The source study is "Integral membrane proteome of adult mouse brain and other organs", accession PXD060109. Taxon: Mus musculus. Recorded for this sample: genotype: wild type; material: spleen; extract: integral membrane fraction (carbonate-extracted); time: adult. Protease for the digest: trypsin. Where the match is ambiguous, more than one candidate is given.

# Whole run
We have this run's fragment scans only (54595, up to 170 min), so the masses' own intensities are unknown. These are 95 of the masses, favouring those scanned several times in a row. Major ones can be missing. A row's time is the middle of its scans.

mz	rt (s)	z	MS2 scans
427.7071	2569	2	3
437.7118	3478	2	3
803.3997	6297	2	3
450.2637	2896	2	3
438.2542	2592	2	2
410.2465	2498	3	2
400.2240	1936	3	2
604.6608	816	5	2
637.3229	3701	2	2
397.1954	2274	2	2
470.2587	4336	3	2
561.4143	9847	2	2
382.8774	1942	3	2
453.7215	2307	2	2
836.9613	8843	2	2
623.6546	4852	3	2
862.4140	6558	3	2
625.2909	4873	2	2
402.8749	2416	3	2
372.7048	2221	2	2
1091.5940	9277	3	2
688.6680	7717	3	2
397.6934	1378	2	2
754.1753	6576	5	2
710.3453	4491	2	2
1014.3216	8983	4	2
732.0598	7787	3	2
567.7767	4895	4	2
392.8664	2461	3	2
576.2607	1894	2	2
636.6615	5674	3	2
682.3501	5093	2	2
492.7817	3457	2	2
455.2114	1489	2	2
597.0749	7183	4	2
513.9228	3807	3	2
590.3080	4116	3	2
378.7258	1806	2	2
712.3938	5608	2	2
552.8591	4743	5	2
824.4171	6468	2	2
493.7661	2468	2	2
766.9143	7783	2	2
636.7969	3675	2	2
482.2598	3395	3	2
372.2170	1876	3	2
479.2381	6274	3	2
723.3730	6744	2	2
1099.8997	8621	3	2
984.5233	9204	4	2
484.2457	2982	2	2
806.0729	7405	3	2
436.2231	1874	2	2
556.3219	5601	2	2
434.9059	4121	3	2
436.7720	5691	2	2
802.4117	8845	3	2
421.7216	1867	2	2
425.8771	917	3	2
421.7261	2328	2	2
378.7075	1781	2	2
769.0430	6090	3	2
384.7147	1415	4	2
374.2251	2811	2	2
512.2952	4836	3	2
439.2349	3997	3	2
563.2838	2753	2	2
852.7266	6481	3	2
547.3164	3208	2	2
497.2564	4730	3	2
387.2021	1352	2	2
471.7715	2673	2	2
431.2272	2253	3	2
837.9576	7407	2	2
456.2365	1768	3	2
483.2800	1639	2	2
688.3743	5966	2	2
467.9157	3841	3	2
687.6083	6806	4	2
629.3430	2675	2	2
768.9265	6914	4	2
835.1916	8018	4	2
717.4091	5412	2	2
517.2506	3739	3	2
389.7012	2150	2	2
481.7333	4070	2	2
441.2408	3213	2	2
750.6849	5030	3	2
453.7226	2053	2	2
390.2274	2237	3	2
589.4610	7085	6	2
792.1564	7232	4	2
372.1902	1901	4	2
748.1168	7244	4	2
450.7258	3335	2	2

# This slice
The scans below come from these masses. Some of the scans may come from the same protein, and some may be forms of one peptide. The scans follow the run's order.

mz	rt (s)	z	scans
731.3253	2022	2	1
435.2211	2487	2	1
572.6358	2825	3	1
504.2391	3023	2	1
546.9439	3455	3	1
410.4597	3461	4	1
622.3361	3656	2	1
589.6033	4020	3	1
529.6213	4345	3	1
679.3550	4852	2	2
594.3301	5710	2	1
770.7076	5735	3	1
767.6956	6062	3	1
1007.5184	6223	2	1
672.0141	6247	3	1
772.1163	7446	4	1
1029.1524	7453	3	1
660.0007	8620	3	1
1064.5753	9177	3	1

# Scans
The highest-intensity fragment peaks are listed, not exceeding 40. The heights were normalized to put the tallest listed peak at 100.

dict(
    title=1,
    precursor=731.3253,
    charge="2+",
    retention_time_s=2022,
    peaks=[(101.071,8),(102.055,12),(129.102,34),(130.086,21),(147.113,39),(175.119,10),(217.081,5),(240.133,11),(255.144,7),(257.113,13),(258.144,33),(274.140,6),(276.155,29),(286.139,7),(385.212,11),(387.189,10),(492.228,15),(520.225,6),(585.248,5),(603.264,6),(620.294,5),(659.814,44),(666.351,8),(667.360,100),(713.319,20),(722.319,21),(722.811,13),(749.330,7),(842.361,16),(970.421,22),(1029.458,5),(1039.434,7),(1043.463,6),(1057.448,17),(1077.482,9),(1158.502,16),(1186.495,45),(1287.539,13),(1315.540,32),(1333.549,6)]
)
Fragment annotation: 147.11 is y1; 276.16 is y2; 492.23 is y4; 620.29 is y5; 749.33 is y6; 1077.48 is y9; 659.81 is y11^2; 257.11 is b2; 713.32 is b6; 842.36 is b7; 970.42 is b8; 1057.45 is b9; 1186.50 is b10; 1315.54 is b11; 129.10 is y1-18; 130.09 is y1-17; 258.14 is y2-18; 387.19 is y3-18; 1039.43 is b9-18; 520.23 is b9-18^2; 1029.46 is a9; 1158.50 is a10; 1287.54 is a11; 722.32 is parent-18^2; 722.81 is parent-17^2; 217.08 is int. SE; 101.07 is Q immonium; 102.06 is E immonium
Assignment: (+27.99)-DLQGRDEQSEEK
Estimated confidence: 0.85
Source protein: Myosin-9 (Myh9, Q8VDD5)

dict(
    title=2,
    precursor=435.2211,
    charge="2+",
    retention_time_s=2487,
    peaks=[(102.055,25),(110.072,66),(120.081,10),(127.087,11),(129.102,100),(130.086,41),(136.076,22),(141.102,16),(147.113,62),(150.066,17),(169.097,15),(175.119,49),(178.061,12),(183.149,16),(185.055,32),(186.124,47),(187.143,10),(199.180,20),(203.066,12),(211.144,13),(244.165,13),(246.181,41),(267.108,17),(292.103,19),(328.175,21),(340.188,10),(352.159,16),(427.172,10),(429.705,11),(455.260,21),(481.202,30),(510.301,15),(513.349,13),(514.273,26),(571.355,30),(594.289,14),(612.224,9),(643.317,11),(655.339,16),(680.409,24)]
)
Fragment annotation: 147.11 is y1; 655.34 is y5; 328.18 is y5^2; 352.16 is b3; 481.20 is b4; 594.29 is b5; 129.10 is y1-18; 130.09 is y1-17; 102.06 is E immonium; 110.07 is H immonium
Assignment: (+27.99)-SVHELEK
Estimated confidence: 0.45
Alternatives: S(+27.99)VHELEK (0.40)
The site of the modification is ambiguous.
Source protein: Myosin-9 (Myh9, Q8VDD5)

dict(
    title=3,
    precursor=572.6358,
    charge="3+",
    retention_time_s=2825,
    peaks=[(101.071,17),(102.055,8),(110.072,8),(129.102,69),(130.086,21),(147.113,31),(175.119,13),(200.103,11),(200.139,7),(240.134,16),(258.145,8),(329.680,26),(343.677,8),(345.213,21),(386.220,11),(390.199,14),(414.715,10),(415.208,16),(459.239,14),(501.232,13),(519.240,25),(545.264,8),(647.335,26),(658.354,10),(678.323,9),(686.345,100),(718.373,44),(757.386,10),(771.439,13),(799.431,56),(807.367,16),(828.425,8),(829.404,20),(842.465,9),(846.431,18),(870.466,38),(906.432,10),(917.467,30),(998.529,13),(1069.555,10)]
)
Fragment annotation: 147.11 is y1; 390.20 is y3; 519.24 is y4; 647.34 is y5; 718.37 is y6; 846.43 is y7; 917.47 is y8; 459.24 is y8^2; 686.35 is b6; 343.68 is b6^2; 799.43 is b7; 870.47 is b8; 998.53 is b9; 1069.56 is b10; 129.10 is y1-18; 130.09 is y1-17; 258.15 is y2-18; 501.23 is y4-18; 828.43 is y7-18; 829.40 is y7-17; 414.72 is y7-18^2; 415.21 is y7-17^2; 658.35 is a6; 771.44 is a7; 200.10 is int. AQ; 200.14 is int. AK; 101.07 is Q immonium; 102.06 is E immonium
Assignment: ASREEILAQAKENEK
Estimated confidence: 0.99
Source protein: Myosin-9 (Myh9, Q8VDD5)

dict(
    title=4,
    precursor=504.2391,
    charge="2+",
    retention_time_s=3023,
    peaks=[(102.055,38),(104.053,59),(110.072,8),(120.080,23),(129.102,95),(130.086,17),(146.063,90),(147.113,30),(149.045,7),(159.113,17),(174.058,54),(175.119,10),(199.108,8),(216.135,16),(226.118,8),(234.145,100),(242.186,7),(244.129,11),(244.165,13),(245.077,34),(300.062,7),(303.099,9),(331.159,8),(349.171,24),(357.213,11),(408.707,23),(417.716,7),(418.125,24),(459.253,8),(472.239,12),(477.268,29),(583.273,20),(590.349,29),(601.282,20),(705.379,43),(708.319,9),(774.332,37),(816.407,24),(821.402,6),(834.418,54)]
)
Fragment annotation: 147.11 is y1; 234.15 is y2; 349.17 is y3; 477.27 is y4; 590.35 is y5; 705.38 is y6; 834.42 is y7; 417.72 is y7^2; 174.06 is b1; 303.10 is b2; 418.13 is b3; 774.33 is b6; 129.10 is y1-18; 130.09 is y1-17; 216.14 is y2-18; 331.16 is y3-18; 459.25 is y4-18; 816.41 is y7-18; 408.71 is y7-18^2; 146.06 is a1; 242.19 is int. IK; 244.13 is int. KD; 245.08 is int. ED; 357.21 is int. DIK; 472.24 is int. DIKD; 102.06 is E immonium; 104.05 is M immonium
Assignment: (+42.01)-MEDIKDSK
Estimated confidence: 0.99
Source protein: Ectonucleoside triphosphate diphosphohydrolase 1 (Entpd1, P55772)

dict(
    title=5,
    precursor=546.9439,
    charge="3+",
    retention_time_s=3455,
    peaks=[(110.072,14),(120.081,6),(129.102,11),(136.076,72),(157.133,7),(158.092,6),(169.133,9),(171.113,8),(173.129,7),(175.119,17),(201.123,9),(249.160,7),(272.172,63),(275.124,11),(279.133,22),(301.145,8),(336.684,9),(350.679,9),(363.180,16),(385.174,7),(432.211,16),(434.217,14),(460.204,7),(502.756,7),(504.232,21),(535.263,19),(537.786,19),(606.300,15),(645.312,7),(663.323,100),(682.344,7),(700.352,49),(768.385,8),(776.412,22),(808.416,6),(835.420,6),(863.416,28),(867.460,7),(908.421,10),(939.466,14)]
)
Fragment annotation: 175.12 is y1; 363.18 is y3; 434.22 is y4; 535.26 is y5; 606.30 is y6; 663.32 is y7; 776.41 is y8; 939.47 is y9; 275.12 is b2; 504.23 is b4; 301.15 is b5^2; 700.35 is b6; 350.68 is b6^2; 863.42 is b7; 432.21 is b7^2; 158.09 is y1-17; 645.31 is y7-18; 385.17 is b3-18; 682.34 is b6-18; 835.42 is a7; 171.11 is int. LG; 110.07 is H immonium; 136.08 is Y immonium
Assignment: HHQTPVYLGATAGMR
Estimated confidence: 0.99
Source protein: Ectonucleoside triphosphate diphosphohydrolase 1 (Entpd1, P55772)

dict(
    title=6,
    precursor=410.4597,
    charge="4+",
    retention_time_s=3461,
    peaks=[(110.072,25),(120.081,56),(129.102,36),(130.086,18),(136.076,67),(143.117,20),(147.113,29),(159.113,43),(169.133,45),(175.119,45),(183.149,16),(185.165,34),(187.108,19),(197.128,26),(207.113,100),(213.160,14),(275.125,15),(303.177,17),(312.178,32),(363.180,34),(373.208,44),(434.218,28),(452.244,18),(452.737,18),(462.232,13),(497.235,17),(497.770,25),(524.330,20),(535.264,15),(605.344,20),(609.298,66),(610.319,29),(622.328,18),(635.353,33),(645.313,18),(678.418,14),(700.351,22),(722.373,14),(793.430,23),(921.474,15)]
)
The same neutral mass as scan 5, in a different charge state and at about the same time. Recurring here: scan 5's b2, b6, y1, y3, y4 and y5.
Fragment annotation: 175.12 is y1; 363.18 is y3; 434.22 is y4; 535.26 is y5; 275.13 is b2; 700.35 is b6; 645.31 is y7-18; 110.07 is H immonium; 136.08 is Y immonium
Assignment: HHQTPVYLGATAGMR
Estimated confidence: 0.90
Source protein: Ectonucleoside triphosphate diphosphohydrolase 1 (Entpd1, P55772)

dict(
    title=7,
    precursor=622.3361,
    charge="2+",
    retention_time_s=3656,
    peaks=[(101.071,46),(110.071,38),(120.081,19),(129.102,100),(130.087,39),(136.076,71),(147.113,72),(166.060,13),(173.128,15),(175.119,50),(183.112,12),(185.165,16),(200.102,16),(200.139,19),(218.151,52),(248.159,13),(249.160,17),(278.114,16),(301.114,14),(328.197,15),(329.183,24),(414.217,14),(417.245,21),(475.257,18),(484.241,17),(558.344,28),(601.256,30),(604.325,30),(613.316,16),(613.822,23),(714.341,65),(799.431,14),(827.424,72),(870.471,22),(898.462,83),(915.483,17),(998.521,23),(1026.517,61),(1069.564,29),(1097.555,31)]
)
Fragment annotation: 147.11 is y1; 218.15 is y2; 417.25 is y4; 601.26 is b5; 714.34 is b6; 827.42 is b7; 414.22 is b7^2; 898.46 is b8; 1026.52 is b9; 1097.56 is b10; 129.10 is y1-18; 130.09 is y1-17; 200.14 is y2-18; 328.20 is y3-18; 329.18 is y3-17; 799.43 is a7; 870.47 is a8; 998.52 is a9; 1069.56 is a10; 613.82 is parent-17^2; 200.10 is int. AQ; 101.07 is Q immonium
Assignment: AS(+27.99)REEILAQAK
Estimated confidence: 0.35
Alternatives: (+27.99)-ASREEILAQAK (0.35)
The site of the modification is ambiguous.
Source protein: Myosin-9 (Myh9, Q8VDD5), if the peptide is right

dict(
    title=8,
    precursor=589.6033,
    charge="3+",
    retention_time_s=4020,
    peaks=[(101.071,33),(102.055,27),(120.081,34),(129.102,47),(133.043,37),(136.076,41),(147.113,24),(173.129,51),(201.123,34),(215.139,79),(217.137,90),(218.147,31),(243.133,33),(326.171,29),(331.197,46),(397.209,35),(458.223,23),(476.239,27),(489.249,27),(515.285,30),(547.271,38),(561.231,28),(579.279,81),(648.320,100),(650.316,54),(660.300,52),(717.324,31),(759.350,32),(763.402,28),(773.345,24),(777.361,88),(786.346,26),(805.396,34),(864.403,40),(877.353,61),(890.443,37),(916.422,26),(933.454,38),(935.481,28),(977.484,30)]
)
Fragment annotation: 147.11 is y1; 218.15 is y2; 476.24 is y4; 547.27 is y5; 648.32 is y6; 777.36 is y7; 890.44 is y8; 561.23 is b5; 660.30 is b6; 717.32 is b7; 877.35 is b8; 129.10 is y1-18; 201.12 is y2-17; 458.22 is y4-18; 759.35 is y7-18; 102.06 is E immonium; 133.04 is C(cam) immonium
Assignment: KMEDGVGC(+57.02)LETAEEAK
Estimated confidence: 0.99
Source protein: Myosin-9 (Myh9, Q8VDD5)
Probably mixed in: EITALAPSTM(+15.99)K [z=2] - 243.13 is b2; 579.28 is y5; 650.32 is y6; 763.40 is y7; 935.48 is y9

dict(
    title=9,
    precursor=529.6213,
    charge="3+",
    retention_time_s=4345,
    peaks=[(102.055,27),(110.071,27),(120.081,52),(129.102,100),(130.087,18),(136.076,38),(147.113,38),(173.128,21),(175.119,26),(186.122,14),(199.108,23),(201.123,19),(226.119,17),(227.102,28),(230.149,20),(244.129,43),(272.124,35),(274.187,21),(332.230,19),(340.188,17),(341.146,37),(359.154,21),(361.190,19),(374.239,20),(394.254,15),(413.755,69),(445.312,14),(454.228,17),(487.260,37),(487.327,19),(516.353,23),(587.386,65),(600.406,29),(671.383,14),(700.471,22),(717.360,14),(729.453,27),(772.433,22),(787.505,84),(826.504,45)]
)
Fragment annotation: 147.11 is y1; 374.24 is y3; 487.33 is y4; 600.41 is y5; 729.45 is y6; 826.50 is y7; 413.76 is y7^2; 230.15 is b2; 361.19 is b3; 129.10 is y1-18; 130.09 is y1-17; 272.12 is int. PSS; 340.19 is int. PEL; 102.06 is E immonium
Assignment: TKMPSSEPELIQVK
Estimated confidence: 0.99
Source protein: Amino acid transporter (Slc1a5, Q3UFR4)

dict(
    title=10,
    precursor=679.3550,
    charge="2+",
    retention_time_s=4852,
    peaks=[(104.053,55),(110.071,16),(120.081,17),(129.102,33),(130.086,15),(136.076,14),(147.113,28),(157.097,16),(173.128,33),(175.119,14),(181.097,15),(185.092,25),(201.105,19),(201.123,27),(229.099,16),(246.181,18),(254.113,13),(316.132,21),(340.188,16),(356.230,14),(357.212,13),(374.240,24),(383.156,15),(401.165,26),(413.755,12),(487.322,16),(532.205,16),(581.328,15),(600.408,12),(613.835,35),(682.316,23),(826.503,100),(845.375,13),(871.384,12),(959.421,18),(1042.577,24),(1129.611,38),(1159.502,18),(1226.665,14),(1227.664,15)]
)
Against scan 9, this peptide measures about 229.15 Da lighter. Shared peaks include that scan's y1, y3, y4, y5, y7 and y7^2.
Fragment annotation: 147.11 is y1; 246.18 is y2; 374.24 is y3; 487.32 is y4; 600.41 is y5; 826.50 is y7; 413.76 is y7^2; 1042.58 is y9; 1129.61 is y10; 1226.67 is y11; 613.84 is y11^2; 229.10 is b2; 316.13 is b3; 532.21 is b5; 871.38 is b8; 129.10 is y1-18; 130.09 is y1-17; 356.23 is y3-18; 357.21 is y3-17; 201.11 is a2; 157.10 is int. PS-28; 185.09 is int. PS; 340.19 is int. PEL; 401.17 is int. PSSE; 581.33 is int. PELIQ; 104.05 is M immonium; 1227.66 is y11 iso1
Assignment: MPSSEPELIQVK
Estimated confidence: 0.99
Source protein: Amino acid transporter (Slc1a5, Q3UFR4)
Probably mixed in: SLAENYFDSTGR [z=2] - 175.12 is y1; 201.12 is b2; 682.32 is y6; 845.38 is y7; 959.42 is y8; 1159.50 is y10

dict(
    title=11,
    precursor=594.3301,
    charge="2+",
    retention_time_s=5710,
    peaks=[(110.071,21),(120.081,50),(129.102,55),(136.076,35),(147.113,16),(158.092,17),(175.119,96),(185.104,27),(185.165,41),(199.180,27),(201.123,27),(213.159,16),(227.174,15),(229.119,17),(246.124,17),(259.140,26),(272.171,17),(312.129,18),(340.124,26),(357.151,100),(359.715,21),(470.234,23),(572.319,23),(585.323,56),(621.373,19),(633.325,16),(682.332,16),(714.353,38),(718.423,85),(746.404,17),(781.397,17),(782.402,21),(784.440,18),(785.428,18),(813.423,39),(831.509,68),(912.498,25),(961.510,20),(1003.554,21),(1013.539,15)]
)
Fragment annotation: 175.12 is y1; 621.37 is y5; 718.42 is y6; 359.72 is y6^2; 831.51 is y7; 1003.55 is y9; 185.10 is b1; 357.15 is b3; 470.23 is b4; 714.35 is b6; 813.42 is b7; 912.50 is b8; 1013.54 is b9; 158.09 is y1-17; 259.14 is y2-17; 340.12 is b3-17; 785.43 is a7; 585.32 is parent-18^2; 201.12 is int. VT; 229.12 is int. DL; 120.08 is F immonium
Assignment: (+27.99)-RGDLPFVVTR
Estimated confidence: 0.85
Source protein: Myosin-9 (Myh9, Q8VDD5)

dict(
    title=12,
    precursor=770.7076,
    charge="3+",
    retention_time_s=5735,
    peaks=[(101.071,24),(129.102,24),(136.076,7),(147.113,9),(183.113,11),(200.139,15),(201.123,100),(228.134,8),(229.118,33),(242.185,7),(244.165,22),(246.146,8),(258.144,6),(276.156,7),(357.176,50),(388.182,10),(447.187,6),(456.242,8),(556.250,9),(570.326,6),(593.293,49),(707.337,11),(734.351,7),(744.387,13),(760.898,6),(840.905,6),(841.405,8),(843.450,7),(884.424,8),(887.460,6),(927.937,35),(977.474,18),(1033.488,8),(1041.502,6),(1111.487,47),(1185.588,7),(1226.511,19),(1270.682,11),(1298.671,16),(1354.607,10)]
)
Fragment annotation: 147.11 is y1; 276.16 is y2; 593.29 is y5; 707.34 is y6; 1111.49 is y9; 556.25 is y9^2; 1226.51 is y10; 1354.61 is y11; 734.35 is y12^2; 840.91 is y15^2; 884.42 is y16^2; 927.94 is y17^2; 977.47 is y18^2; 1041.50 is y19^2; 229.12 is b2; 357.18 is b3; 456.24 is b4; 129.10 is y1-18; 258.14 is y2-18; 201.12 is a2; 200.14 is int. QV-28; 228.13 is int. QV; 242.19 is int. LK; 447.19 is int. PGYE; 101.07 is Q immonium; 136.08 is Y immonium; 841.41 is y15^2 iso1
Assignment: DIQVSSGGVLKDPC(+57.02)FNPGYEK
Estimated confidence: 0.99
Source protein: Ectonucleoside triphosphate diphosphohydrolase 1 (Entpd1, P55772)

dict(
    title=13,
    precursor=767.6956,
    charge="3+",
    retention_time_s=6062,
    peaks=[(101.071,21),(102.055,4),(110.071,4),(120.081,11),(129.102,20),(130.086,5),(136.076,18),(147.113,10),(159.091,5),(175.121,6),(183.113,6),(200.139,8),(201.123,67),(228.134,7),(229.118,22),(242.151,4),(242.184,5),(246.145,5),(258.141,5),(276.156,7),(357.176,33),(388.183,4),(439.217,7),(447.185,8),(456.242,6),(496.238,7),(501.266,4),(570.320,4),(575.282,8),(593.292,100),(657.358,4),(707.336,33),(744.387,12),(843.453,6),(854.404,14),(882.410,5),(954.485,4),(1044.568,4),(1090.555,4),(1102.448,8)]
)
Against scan 12, this peptide measures about 9.04 Da lighter. The peaks in common include scan 12's b2, b3, b4, y1, y2, y5 and y6. Shifted by that mass: scan 12's y9 to 1102.45.
Fragment annotation: 147.11 is y1; 276.16 is y2; 439.22 is y3; 496.24 is y4; 593.29 is y5; 707.34 is y6; 854.40 is y7; 1102.45 is y9; 229.12 is b2; 357.18 is b3; 456.24 is b4; 129.10 is y1-18; 130.09 is y1-17; 258.14 is y2-18; 575.28 is y5-18; 201.12 is a2; 200.14 is int. QV-28; 228.13 is int. QV; 242.15 is int. IQ; 242.18 is int. LK; 447.19 is int. PGYE; 101.07 is Q immonium; 102.06 is E immonium; 120.08 is F immonium; 136.08 is Y immonium
Assignment: DIQVSSGGVLKDPC(+47.98)FNPGYEK
Estimated confidence: 0.85
Source protein: Ectonucleoside triphosphate diphosphohydrolase 1 (Entpd1, P55772)

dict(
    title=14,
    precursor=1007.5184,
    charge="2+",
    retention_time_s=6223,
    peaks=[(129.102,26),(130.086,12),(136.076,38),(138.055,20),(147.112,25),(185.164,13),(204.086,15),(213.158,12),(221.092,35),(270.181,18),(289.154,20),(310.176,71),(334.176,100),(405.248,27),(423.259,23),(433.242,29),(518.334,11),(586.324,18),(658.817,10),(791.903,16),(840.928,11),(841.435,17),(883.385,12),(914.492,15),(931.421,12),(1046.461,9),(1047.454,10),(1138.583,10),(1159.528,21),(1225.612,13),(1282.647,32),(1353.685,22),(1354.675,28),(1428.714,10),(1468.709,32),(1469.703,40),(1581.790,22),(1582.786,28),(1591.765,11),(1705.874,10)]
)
Fragment annotation: 147.11 is y1; 310.18 is y2; 423.26 is y3; 586.32 is y4; 914.49 is y7; 1138.58 is y9; 1225.61 is y10; 1282.65 is y11; 1353.69 is y12; 1468.71 is y13; 1581.79 is y14; 840.93 is y15^2; 221.09 is b2; 334.18 is b3; 433.24 is b4; 1428.71 is b14; 1591.77 is b15; 129.10 is y1-18; 130.09 is y1-17; 405.25 is y3-18; 185.16 is int. IV-28; 213.16 is int. IV; 270.18 is int. GIV; 136.08 is Y immonium; 841.44 is y15^2 iso1; 1469.70 is y13 iso1; 1582.79 is y14 iso1
Assignment: YGIVLDAGSSHTNLYIYK
Estimated confidence: 0.99
Source protein: Ectonucleoside triphosphate diphosphohydrolase 1 (Entpd1, P55772)

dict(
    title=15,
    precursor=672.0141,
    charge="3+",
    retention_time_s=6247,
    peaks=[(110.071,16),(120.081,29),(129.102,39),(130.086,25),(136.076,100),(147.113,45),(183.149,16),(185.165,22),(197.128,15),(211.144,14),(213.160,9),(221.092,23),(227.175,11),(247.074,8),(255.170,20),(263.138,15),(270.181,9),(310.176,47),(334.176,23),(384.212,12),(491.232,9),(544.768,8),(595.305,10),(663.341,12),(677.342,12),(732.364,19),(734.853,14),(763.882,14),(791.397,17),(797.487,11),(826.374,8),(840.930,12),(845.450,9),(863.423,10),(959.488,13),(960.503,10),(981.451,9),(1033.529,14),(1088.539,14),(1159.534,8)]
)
Same neutral mass as scan 14, in a different charge state and at about the same time. Recurring here: that scan's b2, b3, y1, y2 and y15^2.
Fragment annotation: 147.11 is y1; 310.18 is y2; 677.34 is y12^2; 734.85 is y13^2; 791.40 is y14^2; 840.93 is y15^2; 221.09 is b2; 334.18 is b3; 129.10 is y1-18; 130.09 is y1-17; 185.17 is int. IV-28; 213.16 is int. IV; 270.18 is int. GIV; 110.07 is H immonium; 136.08 is Y immonium
Assignment: YGIVLDAGSSHTNLYIYK
Estimated confidence: 0.90
Source protein: Ectonucleoside triphosphate diphosphohydrolase 1 (Entpd1, P55772)

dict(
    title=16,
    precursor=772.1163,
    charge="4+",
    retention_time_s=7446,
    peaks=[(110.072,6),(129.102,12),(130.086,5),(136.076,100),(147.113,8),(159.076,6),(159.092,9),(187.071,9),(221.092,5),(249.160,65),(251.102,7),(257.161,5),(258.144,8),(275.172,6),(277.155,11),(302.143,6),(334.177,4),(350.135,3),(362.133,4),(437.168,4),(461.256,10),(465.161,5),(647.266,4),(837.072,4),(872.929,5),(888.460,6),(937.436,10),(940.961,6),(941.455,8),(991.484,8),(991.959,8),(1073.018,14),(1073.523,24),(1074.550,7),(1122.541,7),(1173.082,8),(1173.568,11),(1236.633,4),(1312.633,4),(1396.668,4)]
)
Fragment annotation: 147.11 is y1; 275.17 is y2; 461.26 is y3; 888.46 is y7; 1236.63 is y10; 1396.67 is y11; 940.96 is y15^2; 991.48 is y16^2; 1073.02 is y17^2; 1122.54 is y18^2; 1173.08 is y19^2; 277.16 is b2; 334.18 is b3; 129.10 is y1-18; 130.09 is y1-17; 257.16 is y2-18; 258.14 is y2-17; 249.16 is a2; 159.08 is int. GE-28; 187.07 is int. GE; 221.09 is int. YG; 350.14 is int. YGE; 465.16 is int. YGED; 110.07 is H immonium; 136.08 is Y immonium; 159.09 is W immonium; 941.46 is y15^2 iso1; 1073.52 is y17^2 iso1
Assignment: LYGEDYTVYTHSFLC(+57.02)YGKDQALWQK
Estimated confidence: 0.99
Source protein: Ectonucleoside triphosphate diphosphohydrolase 1 (Entpd1, P55772)

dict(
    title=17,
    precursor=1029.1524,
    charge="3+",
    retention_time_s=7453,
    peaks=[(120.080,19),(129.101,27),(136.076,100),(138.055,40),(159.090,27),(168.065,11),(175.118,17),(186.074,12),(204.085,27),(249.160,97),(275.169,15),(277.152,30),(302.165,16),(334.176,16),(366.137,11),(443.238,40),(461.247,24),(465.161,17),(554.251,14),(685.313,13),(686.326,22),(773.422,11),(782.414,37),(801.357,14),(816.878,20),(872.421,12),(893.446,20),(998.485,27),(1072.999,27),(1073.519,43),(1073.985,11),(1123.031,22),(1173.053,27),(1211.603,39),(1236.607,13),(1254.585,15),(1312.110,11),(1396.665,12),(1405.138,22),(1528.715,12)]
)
Same neutral mass as scan 16, at another charge and at about the same time. Shared peaks include scan 16's b2, b3, y2, y3, y10, y11 and y17^2.
Fragment annotation: 275.17 is y2; 461.25 is y3; 773.42 is y6; 1236.61 is y10; 1396.67 is y11; 872.42 is y14^2; 1073.00 is y17^2; 1173.05 is y19^2; 1254.59 is y20^2; 1312.11 is y21^2; 1405.14 is y23^2; 277.15 is b2; 334.18 is b3; 129.10 is y1-18; 443.24 is y3-18; 249.16 is a2; 120.08 is F immonium; 136.08 is Y immonium; 159.09 is W immonium
Assignment: LYGEDYTVYTHSFLC(+57.02)YGKDQALWQK
Estimated confidence: 0.90
Source protein: Ectonucleoside triphosphate diphosphohydrolase 1 (Entpd1, P55772)

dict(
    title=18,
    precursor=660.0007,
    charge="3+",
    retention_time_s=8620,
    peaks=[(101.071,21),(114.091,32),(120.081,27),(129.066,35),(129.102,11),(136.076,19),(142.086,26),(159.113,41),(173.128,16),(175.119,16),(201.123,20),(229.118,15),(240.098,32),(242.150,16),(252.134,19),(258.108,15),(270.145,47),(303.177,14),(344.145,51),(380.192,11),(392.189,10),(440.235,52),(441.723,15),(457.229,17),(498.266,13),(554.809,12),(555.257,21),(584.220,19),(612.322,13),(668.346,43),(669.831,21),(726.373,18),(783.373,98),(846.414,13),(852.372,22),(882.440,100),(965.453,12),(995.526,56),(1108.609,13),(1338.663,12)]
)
Fragment annotation: 175.12 is y1; 303.18 is y2; 440.24 is y3; 555.26 is y4; 668.35 is y5; 783.37 is y6; 392.19 is y6^2; 882.44 is y7; 441.72 is y7^2; 995.53 is y8; 498.27 is y8^2; 1108.61 is y9; 554.81 is y9^2; 612.32 is y10^2; 1338.66 is y11; 669.83 is y11^2; 726.37 is y12^2; 142.09 is b1; 270.15 is b2; 846.41 is y14-17^2; 252.13 is b2-18; 380.19 is b3-18; 852.37 is b7-18; 965.45 is b8-18; 114.09 is a1; 242.15 is a2; 201.12 is int. LD-28; 229.12 is int. LD; 240.10 is int. QE-18; 258.11 is int. QE; 344.15 is int. LDD; 457.23 is int. LDDL; 101.07 is Q immonium
Assignment: (+27.99)-LQQELDDLLVDLDHQR
Estimated confidence: 0.75
Source protein: Myosin-9 (Myh9, Q8VDD5), if the peptide is right

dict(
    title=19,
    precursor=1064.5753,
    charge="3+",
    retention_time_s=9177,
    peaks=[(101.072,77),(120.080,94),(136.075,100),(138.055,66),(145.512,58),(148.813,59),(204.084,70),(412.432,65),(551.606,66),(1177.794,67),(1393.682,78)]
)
Fragment annotation: 101.07 is a1; 136.08 is Y immonium
Assignment: QAAKAVHSNPADPALWSLLSRIVAQYTQR
Estimated confidence: 0.35
Source protein: MKIAA0372 protein (Skic3, Q6ZQC8), if the peptide is right

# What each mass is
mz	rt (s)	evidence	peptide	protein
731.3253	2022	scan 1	(+27.99)-DLQGRDEQSEEK	Myh9
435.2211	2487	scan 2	(+27.99)-SVHELEK (site uncertain)	Myh9
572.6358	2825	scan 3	ASREEILAQAKENEK	Myh9
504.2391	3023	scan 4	(+42.01)-MEDIKDSK	Entpd1
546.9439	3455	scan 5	HHQTPVYLGATAGMR	Entpd1
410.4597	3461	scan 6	HHQTPVYLGATAGMR	Entpd1
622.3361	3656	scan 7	AS(+27.99)REEILAQAK (only a guess)	Myh9, if the peptide is right
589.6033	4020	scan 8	KMEDGVGC(+57.02)LETAEEAK	Myh9
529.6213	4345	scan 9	TKMPSSEPELIQVK	Slc1a5
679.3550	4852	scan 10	MPSSEPELIQVK	Slc1a5
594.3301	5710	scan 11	(+27.99)-RGDLPFVVTR	Myh9
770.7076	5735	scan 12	DIQVSSGGVLKDPC(+57.02)FNPGYEK	Entpd1
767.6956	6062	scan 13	DIQVSSGGVLKDPC(+47.98)FNPGYEK	Entpd1
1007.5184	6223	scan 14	YGIVLDAGSSHTNLYIYK	Entpd1
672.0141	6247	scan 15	YGIVLDAGSSHTNLYIYK	Entpd1
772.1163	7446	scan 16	LYGEDYTVYTHSFLC(+57.02)YGKDQALWQK	Entpd1
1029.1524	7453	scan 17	LYGEDYTVYTHSFLC(+57.02)YGKDQALWQK	Entpd1
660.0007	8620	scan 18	(+27.99)-LQQELDDLLVDLDHQR (uncertain)	Myh9, if the peptide is right
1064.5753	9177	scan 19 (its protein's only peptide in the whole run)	QAAKAVHSNPADPALWSLLSRIVAQYTQR (only a guess)	Skic3, if the peptide is right (rests on one peptide)

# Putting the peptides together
- Scans 1, 2, 3, 8 and 11: 5 peptides of Myosin-9 (Myh9, Q8VDD5). These scans cover residues 1372-1387, 1519-1525, 1572-1583, 1659-1673 and 1923-1932 of its 1960 residues. Scans 7 and 18 may belong here too.
- Scans 4, 5, 6, 12, 13, 14, 15, 16 and 17: 5 peptides of Ectonucleoside triphosphate diphosphohydrolase 1 (Entpd1, P55772). These scans cover residues 1-8, 49-66, 121-135, 240-264 and 268-288 of its 510 residues.
- Scans 9 and 10: 2 peptides of Amino acid transporter (Slc1a5, Q3UFR4). These scans cover residues 503-516 of its 555 residues.